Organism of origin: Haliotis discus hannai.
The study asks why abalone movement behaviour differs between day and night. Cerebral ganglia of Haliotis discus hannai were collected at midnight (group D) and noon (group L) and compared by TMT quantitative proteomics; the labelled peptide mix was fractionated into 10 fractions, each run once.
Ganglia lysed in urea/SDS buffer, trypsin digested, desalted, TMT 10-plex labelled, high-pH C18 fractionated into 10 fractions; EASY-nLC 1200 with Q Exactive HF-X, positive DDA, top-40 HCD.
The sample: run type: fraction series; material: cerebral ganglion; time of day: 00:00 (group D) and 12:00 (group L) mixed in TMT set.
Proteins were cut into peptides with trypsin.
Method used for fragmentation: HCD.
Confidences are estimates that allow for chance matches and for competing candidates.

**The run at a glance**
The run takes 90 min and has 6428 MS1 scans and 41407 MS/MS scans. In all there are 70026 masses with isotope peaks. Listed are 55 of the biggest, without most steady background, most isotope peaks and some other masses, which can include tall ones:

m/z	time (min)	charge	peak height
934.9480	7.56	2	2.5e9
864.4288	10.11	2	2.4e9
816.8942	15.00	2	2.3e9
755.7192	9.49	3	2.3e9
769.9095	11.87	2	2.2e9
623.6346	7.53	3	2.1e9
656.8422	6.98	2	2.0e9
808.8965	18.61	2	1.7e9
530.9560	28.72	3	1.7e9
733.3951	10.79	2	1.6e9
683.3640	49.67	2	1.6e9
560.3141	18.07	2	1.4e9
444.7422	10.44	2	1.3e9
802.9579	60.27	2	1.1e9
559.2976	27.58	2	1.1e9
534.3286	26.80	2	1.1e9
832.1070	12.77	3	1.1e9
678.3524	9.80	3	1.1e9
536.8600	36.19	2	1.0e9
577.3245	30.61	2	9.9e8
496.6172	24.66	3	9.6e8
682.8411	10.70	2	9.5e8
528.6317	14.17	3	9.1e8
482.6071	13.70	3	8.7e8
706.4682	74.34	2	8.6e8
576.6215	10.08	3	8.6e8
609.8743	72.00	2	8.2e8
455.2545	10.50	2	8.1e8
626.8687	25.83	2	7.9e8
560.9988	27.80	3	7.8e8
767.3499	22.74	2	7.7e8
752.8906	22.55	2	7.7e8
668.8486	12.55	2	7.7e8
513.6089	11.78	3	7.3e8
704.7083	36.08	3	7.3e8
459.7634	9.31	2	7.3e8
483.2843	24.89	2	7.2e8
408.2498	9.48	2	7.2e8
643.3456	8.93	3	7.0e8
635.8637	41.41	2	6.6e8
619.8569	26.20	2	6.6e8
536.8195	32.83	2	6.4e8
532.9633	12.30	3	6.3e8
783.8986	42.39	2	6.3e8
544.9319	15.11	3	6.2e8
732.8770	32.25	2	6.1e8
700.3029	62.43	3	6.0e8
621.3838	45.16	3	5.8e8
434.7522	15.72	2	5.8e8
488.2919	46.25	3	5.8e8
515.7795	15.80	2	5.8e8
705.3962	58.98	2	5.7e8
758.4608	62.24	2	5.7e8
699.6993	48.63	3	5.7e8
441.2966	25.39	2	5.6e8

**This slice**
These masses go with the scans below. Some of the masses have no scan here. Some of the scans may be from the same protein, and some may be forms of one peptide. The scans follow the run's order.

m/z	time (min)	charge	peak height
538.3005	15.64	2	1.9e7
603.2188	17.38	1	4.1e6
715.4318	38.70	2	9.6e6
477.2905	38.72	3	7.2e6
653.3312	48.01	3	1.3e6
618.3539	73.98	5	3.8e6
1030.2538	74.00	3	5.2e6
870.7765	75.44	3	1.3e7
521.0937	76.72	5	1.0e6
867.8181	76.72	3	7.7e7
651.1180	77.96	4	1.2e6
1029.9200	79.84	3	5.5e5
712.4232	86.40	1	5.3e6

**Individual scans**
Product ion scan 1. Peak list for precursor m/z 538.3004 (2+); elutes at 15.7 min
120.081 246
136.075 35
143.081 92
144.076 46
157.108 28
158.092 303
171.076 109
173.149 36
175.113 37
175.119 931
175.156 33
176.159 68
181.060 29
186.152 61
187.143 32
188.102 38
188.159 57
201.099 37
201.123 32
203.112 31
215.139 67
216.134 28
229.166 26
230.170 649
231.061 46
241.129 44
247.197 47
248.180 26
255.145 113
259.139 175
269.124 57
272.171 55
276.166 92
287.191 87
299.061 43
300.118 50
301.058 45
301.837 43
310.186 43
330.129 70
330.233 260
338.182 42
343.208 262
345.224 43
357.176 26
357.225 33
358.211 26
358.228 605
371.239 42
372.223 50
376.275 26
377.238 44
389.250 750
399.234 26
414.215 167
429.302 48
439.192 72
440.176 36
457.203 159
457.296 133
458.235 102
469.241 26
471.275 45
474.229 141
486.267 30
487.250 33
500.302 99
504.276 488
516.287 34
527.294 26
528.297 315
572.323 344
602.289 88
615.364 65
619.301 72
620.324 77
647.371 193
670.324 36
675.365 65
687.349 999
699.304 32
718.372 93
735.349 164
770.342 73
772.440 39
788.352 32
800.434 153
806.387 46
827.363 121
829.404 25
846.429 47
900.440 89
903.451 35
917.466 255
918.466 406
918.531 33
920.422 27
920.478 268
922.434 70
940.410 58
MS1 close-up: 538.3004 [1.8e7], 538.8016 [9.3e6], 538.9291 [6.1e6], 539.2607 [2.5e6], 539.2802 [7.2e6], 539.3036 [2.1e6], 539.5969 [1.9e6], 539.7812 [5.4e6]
Candidates, best first:
#1 (tmt)-QVDDLTR, probability 99%
Matched peaks: y1-H2O = 157.108, y1-NH3 = 158.092, y1 = 175.119, internal LT-CO = 187.143, internal LT = 215.139, cleaved tag = 230.170, internal DD = 231.061, y2-NH3 = 259.139, y2 = 276.166, internal VDD = 330.129, a1 = 330.233, b1 = 358.228, y3-H2O = 371.239, y3-NH3 = 372.223, y3 = 389.250, a2 = 429.302, b2 = 457.296, y4-H2O = 486.267, y4-NH3 = 487.250, y4 = 504.276, b3 = 572.323, y5 = 619.301, b4-NH3 = 670.324, b4 = 687.349, y6 = 718.372, a5 = 772.440, b5 = 800.434

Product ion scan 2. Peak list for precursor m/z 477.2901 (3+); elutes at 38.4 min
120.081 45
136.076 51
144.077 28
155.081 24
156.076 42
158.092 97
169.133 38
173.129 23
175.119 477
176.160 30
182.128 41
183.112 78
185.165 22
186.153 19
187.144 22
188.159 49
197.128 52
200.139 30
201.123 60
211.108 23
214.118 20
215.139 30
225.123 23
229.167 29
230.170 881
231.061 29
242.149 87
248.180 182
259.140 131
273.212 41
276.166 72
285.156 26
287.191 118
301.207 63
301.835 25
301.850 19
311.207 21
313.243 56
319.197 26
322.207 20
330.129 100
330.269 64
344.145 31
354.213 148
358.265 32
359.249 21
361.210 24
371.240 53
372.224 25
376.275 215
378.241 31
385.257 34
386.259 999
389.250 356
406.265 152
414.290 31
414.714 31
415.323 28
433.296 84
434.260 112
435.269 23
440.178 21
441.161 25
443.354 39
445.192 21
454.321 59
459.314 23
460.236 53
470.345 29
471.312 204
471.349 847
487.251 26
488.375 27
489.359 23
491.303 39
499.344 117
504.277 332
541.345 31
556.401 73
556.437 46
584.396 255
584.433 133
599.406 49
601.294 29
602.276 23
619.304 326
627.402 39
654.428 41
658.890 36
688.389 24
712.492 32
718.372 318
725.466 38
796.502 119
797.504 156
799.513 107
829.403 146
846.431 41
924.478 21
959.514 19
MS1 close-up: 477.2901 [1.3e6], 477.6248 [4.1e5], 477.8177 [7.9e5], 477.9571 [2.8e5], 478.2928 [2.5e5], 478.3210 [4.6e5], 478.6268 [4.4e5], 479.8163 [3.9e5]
Compared with scan 1, this peptide measures about 354.26 Da heavier. The peaks in common include scan 1's y1, y2, y3, y4, y5 and y6. Shifted by that mass: that scan's b1 to 712.492 (b4 here).
Candidates, best first:
#1 LK(tmt)LQVDDLTR, probability 99%
Matched peaks: y1-NH3 = 158.092, y1 = 175.119, cleaved tag = 230.170, y2-NH3 = 259.140, y2 = 276.166, internal VDD = 330.129, internal DDL = 344.145, y3-H2O = 371.240, y3-NH3 = 372.224, y3 = 389.250, y7-H2O^2+ = 414.714, a2 = 443.354, internal DDLT = 445.192, b2-NH3 = 454.321, b2 = 471.349, y4-NH3 = 487.251, y4 = 504.277, a3 = 556.437, b3 = 584.433, internal K(tmt)LQ = 599.406, y5-H2O = 601.294, y5-NH3 = 602.276, y5 = 619.304, y9^2+ = 658.890, b4 = 712.492, y6 = 718.372, y7-NH3 = 829.403, y7 = 846.431, y8 = 959.514

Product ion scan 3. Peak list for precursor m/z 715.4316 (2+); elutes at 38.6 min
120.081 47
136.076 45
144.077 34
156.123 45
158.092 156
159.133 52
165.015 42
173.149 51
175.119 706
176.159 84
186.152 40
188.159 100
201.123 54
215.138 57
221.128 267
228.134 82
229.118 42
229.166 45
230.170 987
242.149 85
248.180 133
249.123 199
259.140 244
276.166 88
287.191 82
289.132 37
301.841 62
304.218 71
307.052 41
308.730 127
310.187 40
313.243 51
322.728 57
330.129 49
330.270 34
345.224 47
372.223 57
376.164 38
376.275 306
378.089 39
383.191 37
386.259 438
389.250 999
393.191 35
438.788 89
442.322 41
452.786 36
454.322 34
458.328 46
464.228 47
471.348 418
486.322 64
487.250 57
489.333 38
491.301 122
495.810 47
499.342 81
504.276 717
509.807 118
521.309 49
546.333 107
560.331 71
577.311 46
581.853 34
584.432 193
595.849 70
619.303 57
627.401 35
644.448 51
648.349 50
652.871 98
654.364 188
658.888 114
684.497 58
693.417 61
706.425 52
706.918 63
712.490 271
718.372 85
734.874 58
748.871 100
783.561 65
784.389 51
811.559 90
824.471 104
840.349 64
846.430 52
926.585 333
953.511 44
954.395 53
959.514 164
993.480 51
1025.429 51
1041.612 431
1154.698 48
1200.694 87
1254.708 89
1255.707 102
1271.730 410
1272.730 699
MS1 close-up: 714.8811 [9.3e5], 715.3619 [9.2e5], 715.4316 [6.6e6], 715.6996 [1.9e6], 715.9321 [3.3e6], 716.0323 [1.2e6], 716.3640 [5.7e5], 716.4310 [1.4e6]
The same neutral mass as scan 2, in a different charge state and at about the same time. Shared peaks include scan 2's y2, y3, y4, y5, y6, y7, y8 and y9^2+.
Candidates, best first:
#1 LK(tmt)LQVDDLTR, probability 99%
Matched peaks: y1-NH3 = 158.092, y1 = 175.119, internal DL-CO = 201.123, internal LT = 215.138, internal QV = 228.134, internal DL = 229.118, cleaved tag = 230.170, internal LQ = 242.149, y2-NH3 = 259.140, y2 = 276.166, internal VDD = 330.129, y3-NH3 = 372.223, y3 = 389.250, b2-NH3 = 454.322, b2 = 471.348, y4-NH3 = 487.250, y4 = 504.276, b7^2+ = 521.309, b3 = 584.432, y5 = 619.303, y9^2+ = 658.888, a4 = 684.497, parent-H2O^2+ = 706.425, parent-NH3^2+ = 706.918, b4 = 712.490, y6 = 718.372, a5 = 783.561, b5 = 811.559, y7 = 846.430, b6 = 926.585, y8 = 959.514, b7 = 1041.612, b8 = 1154.698

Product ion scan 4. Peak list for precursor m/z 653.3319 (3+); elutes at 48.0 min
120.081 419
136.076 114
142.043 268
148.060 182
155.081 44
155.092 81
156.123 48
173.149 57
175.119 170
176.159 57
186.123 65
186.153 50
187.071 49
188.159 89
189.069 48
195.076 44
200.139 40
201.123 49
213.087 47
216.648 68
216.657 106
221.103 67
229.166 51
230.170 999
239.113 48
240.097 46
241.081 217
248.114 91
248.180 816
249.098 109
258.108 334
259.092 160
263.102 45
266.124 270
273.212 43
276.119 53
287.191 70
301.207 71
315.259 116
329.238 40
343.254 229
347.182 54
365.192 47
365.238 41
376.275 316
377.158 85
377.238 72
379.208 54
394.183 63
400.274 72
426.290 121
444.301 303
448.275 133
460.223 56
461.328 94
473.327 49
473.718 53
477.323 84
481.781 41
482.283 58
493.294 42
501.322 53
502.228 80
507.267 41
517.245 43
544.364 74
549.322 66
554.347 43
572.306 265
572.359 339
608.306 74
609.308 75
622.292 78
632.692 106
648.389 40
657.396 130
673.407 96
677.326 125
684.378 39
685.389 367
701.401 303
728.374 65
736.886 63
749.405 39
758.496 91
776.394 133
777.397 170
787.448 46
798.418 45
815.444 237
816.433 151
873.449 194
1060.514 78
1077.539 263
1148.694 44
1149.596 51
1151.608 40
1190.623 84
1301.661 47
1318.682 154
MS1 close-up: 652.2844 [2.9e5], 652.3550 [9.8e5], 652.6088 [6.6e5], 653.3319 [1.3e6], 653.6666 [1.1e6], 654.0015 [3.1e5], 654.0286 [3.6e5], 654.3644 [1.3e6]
Candidates, best first:
#1 (tmt)-LTQENFDLQHQVQE, probability 99%
Matched peaks: imm. F = 120.081, y1 = 148.060, cleaved tag = 230.170, y2-H2O = 258.108, y2-NH3 = 259.092, y2 = 276.119, a1 = 315.259, b1 = 343.254, internal HQV = 365.192, internal LQH = 379.208, internal QHQ = 394.183, b2-H2O = 426.290, b2 = 444.301, internal LQHQ = 507.267, a3 = 544.364, b3-H2O = 554.347, b3 = 572.359, y5-H2O = 622.292, a4 = 673.407, b4-NH3 = 684.378, b4 = 701.401, b10^2+ = 728.374, a5 = 787.448, b5-NH3 = 798.418, b5 = 815.444, b7-NH3 = 1060.514, b7 = 1077.539, b8 = 1190.623, b9-NH3 = 1301.661, b9 = 1318.682

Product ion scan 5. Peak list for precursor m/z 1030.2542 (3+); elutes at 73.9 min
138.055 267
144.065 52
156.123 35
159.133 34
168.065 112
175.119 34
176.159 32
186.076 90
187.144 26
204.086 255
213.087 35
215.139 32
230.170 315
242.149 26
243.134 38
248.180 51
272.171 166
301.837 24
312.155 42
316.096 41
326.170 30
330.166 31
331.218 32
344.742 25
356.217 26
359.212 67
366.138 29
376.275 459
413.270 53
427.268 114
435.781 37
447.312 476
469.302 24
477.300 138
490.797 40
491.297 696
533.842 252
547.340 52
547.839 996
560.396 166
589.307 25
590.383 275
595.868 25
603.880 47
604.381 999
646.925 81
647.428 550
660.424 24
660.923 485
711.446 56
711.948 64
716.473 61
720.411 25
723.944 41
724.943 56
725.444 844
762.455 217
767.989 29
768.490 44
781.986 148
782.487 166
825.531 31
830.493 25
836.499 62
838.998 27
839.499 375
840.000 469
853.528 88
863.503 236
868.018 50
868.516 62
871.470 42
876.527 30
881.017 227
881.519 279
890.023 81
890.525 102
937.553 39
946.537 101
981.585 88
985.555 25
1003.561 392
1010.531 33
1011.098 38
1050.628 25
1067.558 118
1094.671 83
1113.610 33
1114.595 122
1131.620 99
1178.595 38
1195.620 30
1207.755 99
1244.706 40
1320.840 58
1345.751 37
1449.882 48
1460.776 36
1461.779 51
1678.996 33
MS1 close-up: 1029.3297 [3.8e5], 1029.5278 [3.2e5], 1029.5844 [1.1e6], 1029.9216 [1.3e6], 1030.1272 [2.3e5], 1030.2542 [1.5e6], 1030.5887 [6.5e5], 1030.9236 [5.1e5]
Candidates, best first:
#1 (tmt)-EK(tmt)HQLIIEIDTLQGM(ox)TDSLAK(tmt) picked at isotope +2, probability 99%
Matched peaks: internal TL-CO = 187.144, internal TL = 215.139, cleaved tag = 230.170, internal QL = 242.149, internal IE = 243.134, internal IDT-H2O = 312.155, internal IDT = 330.166, a1 = 331.218, internal IIE = 356.217, b1 = 359.212, y1 = 376.275, b3^2+ = 427.268, y2 = 447.312, internal LIIE = 469.302, b4^2+ = 491.297, b5^2+ = 547.839, y3 = 560.396, y9-H2O^2+ = 589.307, b6-NH3^2+ = 595.868, b6^2+ = 604.381, y4 = 647.428, b7^2+ = 660.923, b2 = 716.473, b8^2+ = 725.444, y5 = 762.455, b9^2+ = 781.986, b9^2+ isotope = 782.487, a3 = 825.531, b10-H2O^2+ = 830.493, b3-NH3 = 836.499, b10^2+ = 839.499, b10^2+ isotope = 840.000, b3 = 853.528, y6 = 863.503, b11-H2O^2+ = 881.017, b11-H2O^2+ isotope = 881.519, b11^2+ = 890.023, b11^2+ isotope = 890.525, b12-H2O^2+ = 937.553, y7-CH4SO = 946.537, b4 = 981.585, y8-CH4SO = 1003.561, y7 = 1010.531, y8 = 1067.558, b5 = 1094.671, y9-CH4SO = 1131.620, y9-NH3 = 1178.595, y9 = 1195.620, b6 = 1207.755, y10-CH4SO = 1244.706, b7 = 1320.840, y11-CH4SO = 1345.751, b8 = 1449.882, y12-CH4SO = 1460.776, y12-CH4SO isotope = 1461.779

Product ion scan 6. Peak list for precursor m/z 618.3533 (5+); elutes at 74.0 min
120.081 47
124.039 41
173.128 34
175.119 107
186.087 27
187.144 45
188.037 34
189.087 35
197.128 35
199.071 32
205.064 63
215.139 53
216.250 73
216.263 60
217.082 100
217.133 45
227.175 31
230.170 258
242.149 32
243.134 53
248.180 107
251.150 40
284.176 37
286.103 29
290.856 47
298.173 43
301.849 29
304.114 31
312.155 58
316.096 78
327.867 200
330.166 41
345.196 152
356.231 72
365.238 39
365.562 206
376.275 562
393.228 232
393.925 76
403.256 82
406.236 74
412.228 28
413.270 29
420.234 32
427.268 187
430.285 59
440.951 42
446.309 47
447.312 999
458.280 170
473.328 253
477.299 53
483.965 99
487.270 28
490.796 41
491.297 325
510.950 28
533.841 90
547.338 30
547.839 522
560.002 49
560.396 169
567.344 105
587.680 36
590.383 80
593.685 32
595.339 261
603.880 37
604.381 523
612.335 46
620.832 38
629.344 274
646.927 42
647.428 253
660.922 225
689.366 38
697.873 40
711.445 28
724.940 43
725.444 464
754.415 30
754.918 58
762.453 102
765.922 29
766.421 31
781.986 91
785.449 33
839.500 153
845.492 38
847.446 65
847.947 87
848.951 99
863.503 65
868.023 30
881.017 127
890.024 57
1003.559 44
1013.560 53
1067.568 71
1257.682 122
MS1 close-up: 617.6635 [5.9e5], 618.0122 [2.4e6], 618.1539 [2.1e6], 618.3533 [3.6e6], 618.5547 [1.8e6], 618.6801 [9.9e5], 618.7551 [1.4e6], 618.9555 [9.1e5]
Candidates, best first:
#1 (tmt)-EK(tmt)HQLIIEIDTLQGM(ox)TDSLAK(tmt) picked at isotope +1, probability 98%
Matched peaks: internal QG = 186.087, internal TL-CO = 187.144, internal DT-CO = 189.087, internal TL-H2O = 197.128, internal DT-H2O = 199.071, internal GM(ox) = 205.064, internal TL = 215.139, internal DT = 217.082, internal LI = 227.175, cleaved tag = 230.170, internal QL = 242.149, internal IE = 243.134, internal TDS-H2O = 286.103, internal TDS = 304.114, internal IDT-H2O = 312.155, b4^3+ = 327.867, internal IDT = 330.166, b5^3+ = 365.562, y1 = 376.275, b6^3+ = 403.256, b3^2+ = 427.268, y2-NH3 = 430.285, b7^3+ = 440.951, y2 = 447.312, b8^3+ = 483.965, b4^2+ = 491.297, b5^2+ = 547.839, b10^3+ = 560.002, y3 = 560.396, b11^3+ = 593.685, b6^2+ = 604.381, y4 = 647.428, b7^2+ = 660.922, b8^2+ = 725.444, y5 = 762.453, b9^2+ = 781.986, b10^2+ = 839.500, y6-H2O = 845.492, y6 = 863.503, b11-H2O^2+ = 881.017, b11^2+ = 890.024, y8-CH4SO = 1003.559, y8 = 1067.568

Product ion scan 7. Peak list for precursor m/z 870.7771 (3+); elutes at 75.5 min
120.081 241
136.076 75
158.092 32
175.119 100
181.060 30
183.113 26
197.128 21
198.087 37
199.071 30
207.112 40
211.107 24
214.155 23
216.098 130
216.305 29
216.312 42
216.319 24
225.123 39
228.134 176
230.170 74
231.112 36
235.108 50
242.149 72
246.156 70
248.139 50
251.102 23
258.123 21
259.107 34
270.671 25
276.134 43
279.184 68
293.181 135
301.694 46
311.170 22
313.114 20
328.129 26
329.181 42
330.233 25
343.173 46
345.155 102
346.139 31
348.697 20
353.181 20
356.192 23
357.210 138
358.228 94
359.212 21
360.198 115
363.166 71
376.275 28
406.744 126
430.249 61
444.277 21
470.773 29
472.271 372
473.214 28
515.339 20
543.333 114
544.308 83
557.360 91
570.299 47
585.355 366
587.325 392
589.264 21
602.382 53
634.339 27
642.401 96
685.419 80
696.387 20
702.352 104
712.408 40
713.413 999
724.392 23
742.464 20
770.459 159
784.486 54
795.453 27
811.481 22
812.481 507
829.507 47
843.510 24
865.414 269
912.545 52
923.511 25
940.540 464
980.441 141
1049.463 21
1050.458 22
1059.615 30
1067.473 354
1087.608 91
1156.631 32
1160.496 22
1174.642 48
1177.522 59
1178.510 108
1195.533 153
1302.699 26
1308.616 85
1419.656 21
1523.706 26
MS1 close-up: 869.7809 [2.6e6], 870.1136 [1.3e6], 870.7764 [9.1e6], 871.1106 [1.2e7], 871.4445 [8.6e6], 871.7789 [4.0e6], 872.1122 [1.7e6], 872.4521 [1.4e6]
Candidates, best first:
#1 (tmt)-QNLQVQFSQLQSDYDNLNAR, probability 99%
Matched peaks: imm. F = 120.081, imm. Y = 136.076, y1-NH3 = 158.092, y1 = 175.119, internal SQ-H2O = 198.087, internal FS-CO = 207.112, internal LQ-CO = 214.155, internal SQ = 216.098, internal NL = 228.134, cleaved tag = 230.170, internal FS = 235.108, internal LQ = 242.149, y2 = 246.156, internal QF-CO = 248.139, internal QF = 276.134, internal SQL-H2O = 311.170, internal SQL = 329.181, a1 = 330.233, y3-NH3 = 343.173, internal QFS-H2O = 345.155, internal NLQ = 356.192, b1 = 358.228, y3 = 360.198, internal QFS = 363.166, a2 = 444.277, b2 = 472.271, a3 = 557.360, y5-NH3 = 570.299, b3 = 585.355, y5 = 587.325, y10-H2O^2+ = 589.264, a4 = 685.419, b4-NH3 = 696.387, y6 = 702.352, b4 = 713.413, a5 = 784.486, b5-NH3 = 795.453, b5 = 812.481, y7 = 865.414, a6 = 912.545, b6-NH3 = 923.511, b6 = 940.540, y8 = 980.441, y9-H2O = 1049.463, y9-H2O isotope = 1050.458, a7 = 1059.615, y9 = 1067.473, b7 = 1087.608, b8-H2O = 1156.631, b8 = 1174.642, y10-H2O = 1177.522, y10-NH3 = 1178.510, y10 = 1195.533, b9 = 1302.699, y11 = 1308.616, y12-NH3 = 1419.656, y13 = 1523.706

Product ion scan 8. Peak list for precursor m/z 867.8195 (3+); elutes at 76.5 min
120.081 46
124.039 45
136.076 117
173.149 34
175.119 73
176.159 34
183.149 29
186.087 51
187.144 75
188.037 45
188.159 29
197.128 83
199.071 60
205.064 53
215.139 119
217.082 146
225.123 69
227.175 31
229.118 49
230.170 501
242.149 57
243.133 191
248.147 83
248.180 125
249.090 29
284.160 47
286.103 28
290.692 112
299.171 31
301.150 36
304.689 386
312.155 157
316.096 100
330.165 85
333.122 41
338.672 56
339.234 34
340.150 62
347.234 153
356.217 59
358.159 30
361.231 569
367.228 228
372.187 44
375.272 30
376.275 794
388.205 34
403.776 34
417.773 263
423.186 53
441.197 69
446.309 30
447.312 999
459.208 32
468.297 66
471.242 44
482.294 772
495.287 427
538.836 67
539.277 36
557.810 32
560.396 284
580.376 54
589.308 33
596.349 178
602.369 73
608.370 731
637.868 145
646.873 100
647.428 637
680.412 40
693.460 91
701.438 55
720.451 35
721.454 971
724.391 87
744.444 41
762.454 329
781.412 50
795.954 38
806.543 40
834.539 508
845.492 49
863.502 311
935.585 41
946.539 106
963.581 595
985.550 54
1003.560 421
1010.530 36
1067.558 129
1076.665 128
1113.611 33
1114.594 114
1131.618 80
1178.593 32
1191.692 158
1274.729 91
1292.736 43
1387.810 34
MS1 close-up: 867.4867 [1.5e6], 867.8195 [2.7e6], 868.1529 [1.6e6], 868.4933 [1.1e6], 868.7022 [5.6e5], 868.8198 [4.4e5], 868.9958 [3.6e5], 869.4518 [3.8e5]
Candidates, best first:
#1 (tmt)-HQLIIEIDTLQGM(ox)TDSLAK(tmt) picked at isotope +1, probability 99%
Matched peaks: internal QG = 186.087, internal TL-CO = 187.144, internal TL-H2O = 197.128, internal DT-H2O = 199.071, internal GM(ox) = 205.064, internal TL = 215.139, internal DT = 217.082, internal IE-H2O = 225.123, internal LI = 227.175, internal ID = 229.118, cleaved tag = 230.170, internal QL = 242.149, internal IE = 243.133, b2^2+ = 248.147, internal M(ox)T = 249.090, internal LQG = 299.171, b3^2+ = 304.689, internal IDT-H2O = 312.155, internal IDT = 330.165, internal QGM(ox) = 333.122, a1 = 339.234, internal EID-H2O = 340.150, internal IIE = 356.217, internal EID = 358.159, b4^2+ = 361.231, b1 = 367.228, y1 = 376.275, b5^2+ = 417.773, y2 = 447.312, internal EIDT = 459.208, internal IEID = 471.242, b6^2+ = 482.294, b2 = 495.287, b7^2+ = 538.836, y3 = 560.396, a3 = 580.376, y9-H2O^2+ = 589.308, b8^2+ = 596.349, b3 = 608.370, b9-H2O^2+ = 637.868, b9^2+ = 646.873, y4 = 647.428, a4 = 693.460, b4 = 721.454, y5-H2O = 744.444, y5 = 762.454, b12^2+ = 795.954, a5 = 806.543, b5 = 834.539, y6-H2O = 845.492, y6 = 863.502, a6 = 935.585, y7-CH4SO = 946.539, b6 = 963.581, y8-CH4SO = 1003.560, y7 = 1010.530, y8 = 1067.558, b7 = 1076.665, y9-CH4SO = 1131.618, y9-NH3 = 1178.593, b8 = 1191.692, b9-H2O = 1274.729, b9 = 1292.736, b10-H2O = 1387.810

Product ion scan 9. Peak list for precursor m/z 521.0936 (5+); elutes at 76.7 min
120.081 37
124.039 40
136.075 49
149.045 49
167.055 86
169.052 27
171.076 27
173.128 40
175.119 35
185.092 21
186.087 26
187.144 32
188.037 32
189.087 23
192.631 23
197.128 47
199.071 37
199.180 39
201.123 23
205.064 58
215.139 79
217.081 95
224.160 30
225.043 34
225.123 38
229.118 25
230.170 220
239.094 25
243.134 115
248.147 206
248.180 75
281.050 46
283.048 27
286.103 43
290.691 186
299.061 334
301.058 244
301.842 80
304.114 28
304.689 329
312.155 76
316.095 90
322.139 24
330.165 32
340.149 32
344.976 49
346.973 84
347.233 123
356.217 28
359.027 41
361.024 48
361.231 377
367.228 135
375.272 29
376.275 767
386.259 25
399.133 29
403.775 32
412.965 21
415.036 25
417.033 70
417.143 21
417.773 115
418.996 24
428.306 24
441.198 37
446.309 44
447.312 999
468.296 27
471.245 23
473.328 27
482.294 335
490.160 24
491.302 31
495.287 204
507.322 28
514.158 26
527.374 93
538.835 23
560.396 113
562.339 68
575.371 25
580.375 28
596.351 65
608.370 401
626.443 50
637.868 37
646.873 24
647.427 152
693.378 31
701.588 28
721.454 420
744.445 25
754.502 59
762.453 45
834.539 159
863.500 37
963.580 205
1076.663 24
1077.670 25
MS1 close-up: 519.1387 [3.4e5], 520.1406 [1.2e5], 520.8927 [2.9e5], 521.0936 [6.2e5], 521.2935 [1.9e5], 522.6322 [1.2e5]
Candidates, best first:
#1 (tmt)-HQLIIEIDTLQGM(ox)TDSLAK(tmt) picked at isotope +1, probability 99%
Matched peaks: internal SL-CO = 173.128, internal QG = 186.087, internal TL-CO = 187.144, internal DT-CO = 189.087, internal TL-H2O = 197.128, internal DT-H2O = 199.071, internal SL = 201.123, internal GM(ox) = 205.064, internal TL = 215.139, internal DT = 217.081, y2^2+ = 224.160, internal IE-H2O = 225.123, internal ID = 229.118, cleaved tag = 230.170, internal IE = 243.134, b2^2+ = 248.147, internal TDS-H2O = 286.103, internal TDS = 304.114, b3^2+ = 304.689, internal IDT-H2O = 312.155, internal IDT = 330.165, internal IIE = 356.217, b4^2+ = 361.231, b1 = 367.228, y1 = 376.275, b5^2+ = 417.773, y2 = 447.312, internal IEID = 471.245, b6^2+ = 482.294, b2 = 495.287, b7^2+ = 538.835, y3 = 560.396, a3 = 580.375, b8^2+ = 596.351, b3 = 608.370, b9-H2O^2+ = 637.868, b9^2+ = 646.873, y4 = 647.427, b4 = 721.454, y5-H2O = 744.445, y5 = 762.453, b5 = 834.539, y6 = 863.500, b6 = 963.580, b7 = 1076.663, b7 isotope = 1077.670

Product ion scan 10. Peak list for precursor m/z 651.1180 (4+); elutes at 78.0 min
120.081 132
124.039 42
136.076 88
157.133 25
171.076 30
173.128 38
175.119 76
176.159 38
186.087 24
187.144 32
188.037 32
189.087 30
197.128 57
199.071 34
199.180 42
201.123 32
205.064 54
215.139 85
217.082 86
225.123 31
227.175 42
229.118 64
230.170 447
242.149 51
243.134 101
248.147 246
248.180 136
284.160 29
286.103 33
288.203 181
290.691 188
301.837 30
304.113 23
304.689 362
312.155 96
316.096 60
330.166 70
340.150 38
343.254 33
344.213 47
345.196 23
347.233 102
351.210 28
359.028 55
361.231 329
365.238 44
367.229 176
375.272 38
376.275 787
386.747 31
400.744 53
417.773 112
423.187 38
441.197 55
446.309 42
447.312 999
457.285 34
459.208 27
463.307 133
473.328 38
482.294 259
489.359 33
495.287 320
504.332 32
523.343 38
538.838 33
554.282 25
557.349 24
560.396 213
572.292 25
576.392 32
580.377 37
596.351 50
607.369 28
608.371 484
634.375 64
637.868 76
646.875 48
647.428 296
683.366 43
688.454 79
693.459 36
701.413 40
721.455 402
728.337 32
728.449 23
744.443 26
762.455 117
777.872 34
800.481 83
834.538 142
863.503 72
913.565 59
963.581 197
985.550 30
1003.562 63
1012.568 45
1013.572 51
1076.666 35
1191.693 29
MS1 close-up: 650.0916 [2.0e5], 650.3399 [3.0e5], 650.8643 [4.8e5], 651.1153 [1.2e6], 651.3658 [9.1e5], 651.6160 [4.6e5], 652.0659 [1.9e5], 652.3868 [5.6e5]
Candidates, best first:
#1 (tmt)-HQLIIEIDTLQGM(ox)TDSLAK(tmt) picked at isotope +1, probability 98%
Matched peaks: internal SL-CO = 173.128, internal QG = 186.087, internal TL-CO = 187.144, internal DT-CO = 189.087, internal TL-H2O = 197.128, internal DT-H2O = 199.071, internal LI-CO = 199.180, internal SL = 201.123, internal GM(ox) = 205.064, internal TL = 215.139, internal DT = 217.082, internal IE-H2O = 225.123, internal LI = 227.175, internal ID = 229.118, cleaved tag = 230.170, internal QL = 242.149, internal IE = 243.134, b2^2+ = 248.147, internal TDS-H2O = 286.103, internal TDS = 304.113, b3^2+ = 304.689, internal IDT-H2O = 312.155, internal IDT = 330.166, b4^2+ = 361.231, b1 = 367.229, y1 = 376.275, b5^2+ = 417.773, y2 = 447.312, internal EIDT = 459.208, b6^2+ = 482.294, b2 = 495.287, b7^2+ = 538.838, y3 = 560.396, a3 = 580.377, b8^2+ = 596.351, b3 = 608.371, b9-H2O^2+ = 637.868, b9^2+ = 646.875, y4 = 647.428, a4 = 693.459, b4 = 721.455, y5-H2O = 744.443, y5 = 762.455, b5 = 834.538, y6 = 863.503, b6 = 963.581, y8-CH4SO = 1003.562, b7 = 1076.666, b8 = 1191.693

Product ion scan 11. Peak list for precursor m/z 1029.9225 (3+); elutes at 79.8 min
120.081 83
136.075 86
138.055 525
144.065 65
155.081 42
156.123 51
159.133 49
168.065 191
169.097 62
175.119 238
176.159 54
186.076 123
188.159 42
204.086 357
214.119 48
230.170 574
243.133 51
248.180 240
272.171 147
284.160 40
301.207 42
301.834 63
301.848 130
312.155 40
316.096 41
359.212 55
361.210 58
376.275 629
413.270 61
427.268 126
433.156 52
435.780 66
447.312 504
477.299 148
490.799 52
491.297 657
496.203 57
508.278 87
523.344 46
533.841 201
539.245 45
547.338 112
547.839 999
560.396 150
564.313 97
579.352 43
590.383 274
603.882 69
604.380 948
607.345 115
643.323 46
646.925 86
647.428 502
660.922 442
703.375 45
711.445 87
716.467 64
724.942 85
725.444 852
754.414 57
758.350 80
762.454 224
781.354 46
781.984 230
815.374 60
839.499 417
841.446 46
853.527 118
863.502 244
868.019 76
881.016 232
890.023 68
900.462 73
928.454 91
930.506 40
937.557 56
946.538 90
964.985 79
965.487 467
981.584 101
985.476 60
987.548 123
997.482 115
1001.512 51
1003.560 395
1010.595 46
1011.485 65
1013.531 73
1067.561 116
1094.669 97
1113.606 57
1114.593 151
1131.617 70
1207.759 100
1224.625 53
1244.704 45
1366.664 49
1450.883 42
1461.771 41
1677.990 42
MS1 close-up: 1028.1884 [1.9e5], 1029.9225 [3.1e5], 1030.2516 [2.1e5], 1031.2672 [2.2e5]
Candidates, best first:
#1 (tmt)-EK(tmt)HQLIIEIDTLQGM(ox)TDSLAK(tmt) picked at isotope +1, probability 99%
Matched peaks: cleaved tag = 230.170, internal IE = 243.133, b1 = 359.212, y1 = 376.275, b3^2+ = 427.268, y2 = 447.312, b4^2+ = 491.297, b5^2+ = 547.839, y3 = 560.396, b6^2+ = 604.380, y4 = 647.428, b7^2+ = 660.922, b2 = 716.467, b8^2+ = 725.444, y5 = 762.454, b9^2+ = 781.984, b10^2+ = 839.499, b3 = 853.527, y6 = 863.502, b11-H2O^2+ = 881.016, b11^2+ = 890.023, b12-H2O^2+ = 937.557, y7-CH4SO = 946.538, b4 = 981.584, y8-CH4SO = 1003.560, b13^2+ = 1010.595, y8 = 1067.561, b5 = 1094.669, y9-CH4SO = 1131.617, b6 = 1207.759, y10-CH4SO = 1244.704, b10 = 1677.990

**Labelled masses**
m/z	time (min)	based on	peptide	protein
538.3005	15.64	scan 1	(tmt)-QVDDLTR	Paramyosin (A0A286QYA2)
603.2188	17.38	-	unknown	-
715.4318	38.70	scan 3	LK(tmt)LQVDDLTR	Paramyosin (A0A286QYA2)
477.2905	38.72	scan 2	LK(tmt)LQVDDLTR	Paramyosin (A0A286QYA2)
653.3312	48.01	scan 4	(tmt)-LTQENFDLQHQVQE	Paramyosin (A0A286QYA2)
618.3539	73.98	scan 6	(tmt)-EK(tmt)HQLIIEIDTLQGM(ox)TDSLAK(tmt) picked at isotope +1	Paramyosin (A0A286QYA2)
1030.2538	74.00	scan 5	(tmt)-EK(tmt)HQLIIEIDTLQGM(ox)TDSLAK(tmt) picked at isotope +2	Paramyosin (A0A286QYA2)
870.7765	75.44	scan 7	(tmt)-QNLQVQFSQLQSDYDNLNAR	Paramyosin (A0A286QYA2)
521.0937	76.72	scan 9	(tmt)-HQLIIEIDTLQGM(ox)TDSLAK(tmt) picked at isotope +1	Paramyosin (A0A286QYA2)
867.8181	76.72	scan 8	(tmt)-HQLIIEIDTLQGM(ox)TDSLAK(tmt) picked at isotope +1	Paramyosin (A0A286QYA2)
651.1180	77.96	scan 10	(tmt)-HQLIIEIDTLQGM(ox)TDSLAK(tmt) picked at isotope +1	Paramyosin (A0A286QYA2)
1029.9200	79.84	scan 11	(tmt)-EK(tmt)HQLIIEIDTLQGM(ox)TDSLAK(tmt) picked at isotope +1	Paramyosin (A0A286QYA2)
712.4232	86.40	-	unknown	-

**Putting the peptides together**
- Scans 1, 2, 3, 4, 5, 6, 7, 8, 9, 10 and 11: 6 peptides of Paramyosin (A0A286QYA2, Haliotis discus). These scans cover residues 142-162, 181-190, 202-215 and 249-268 of its 860 residues.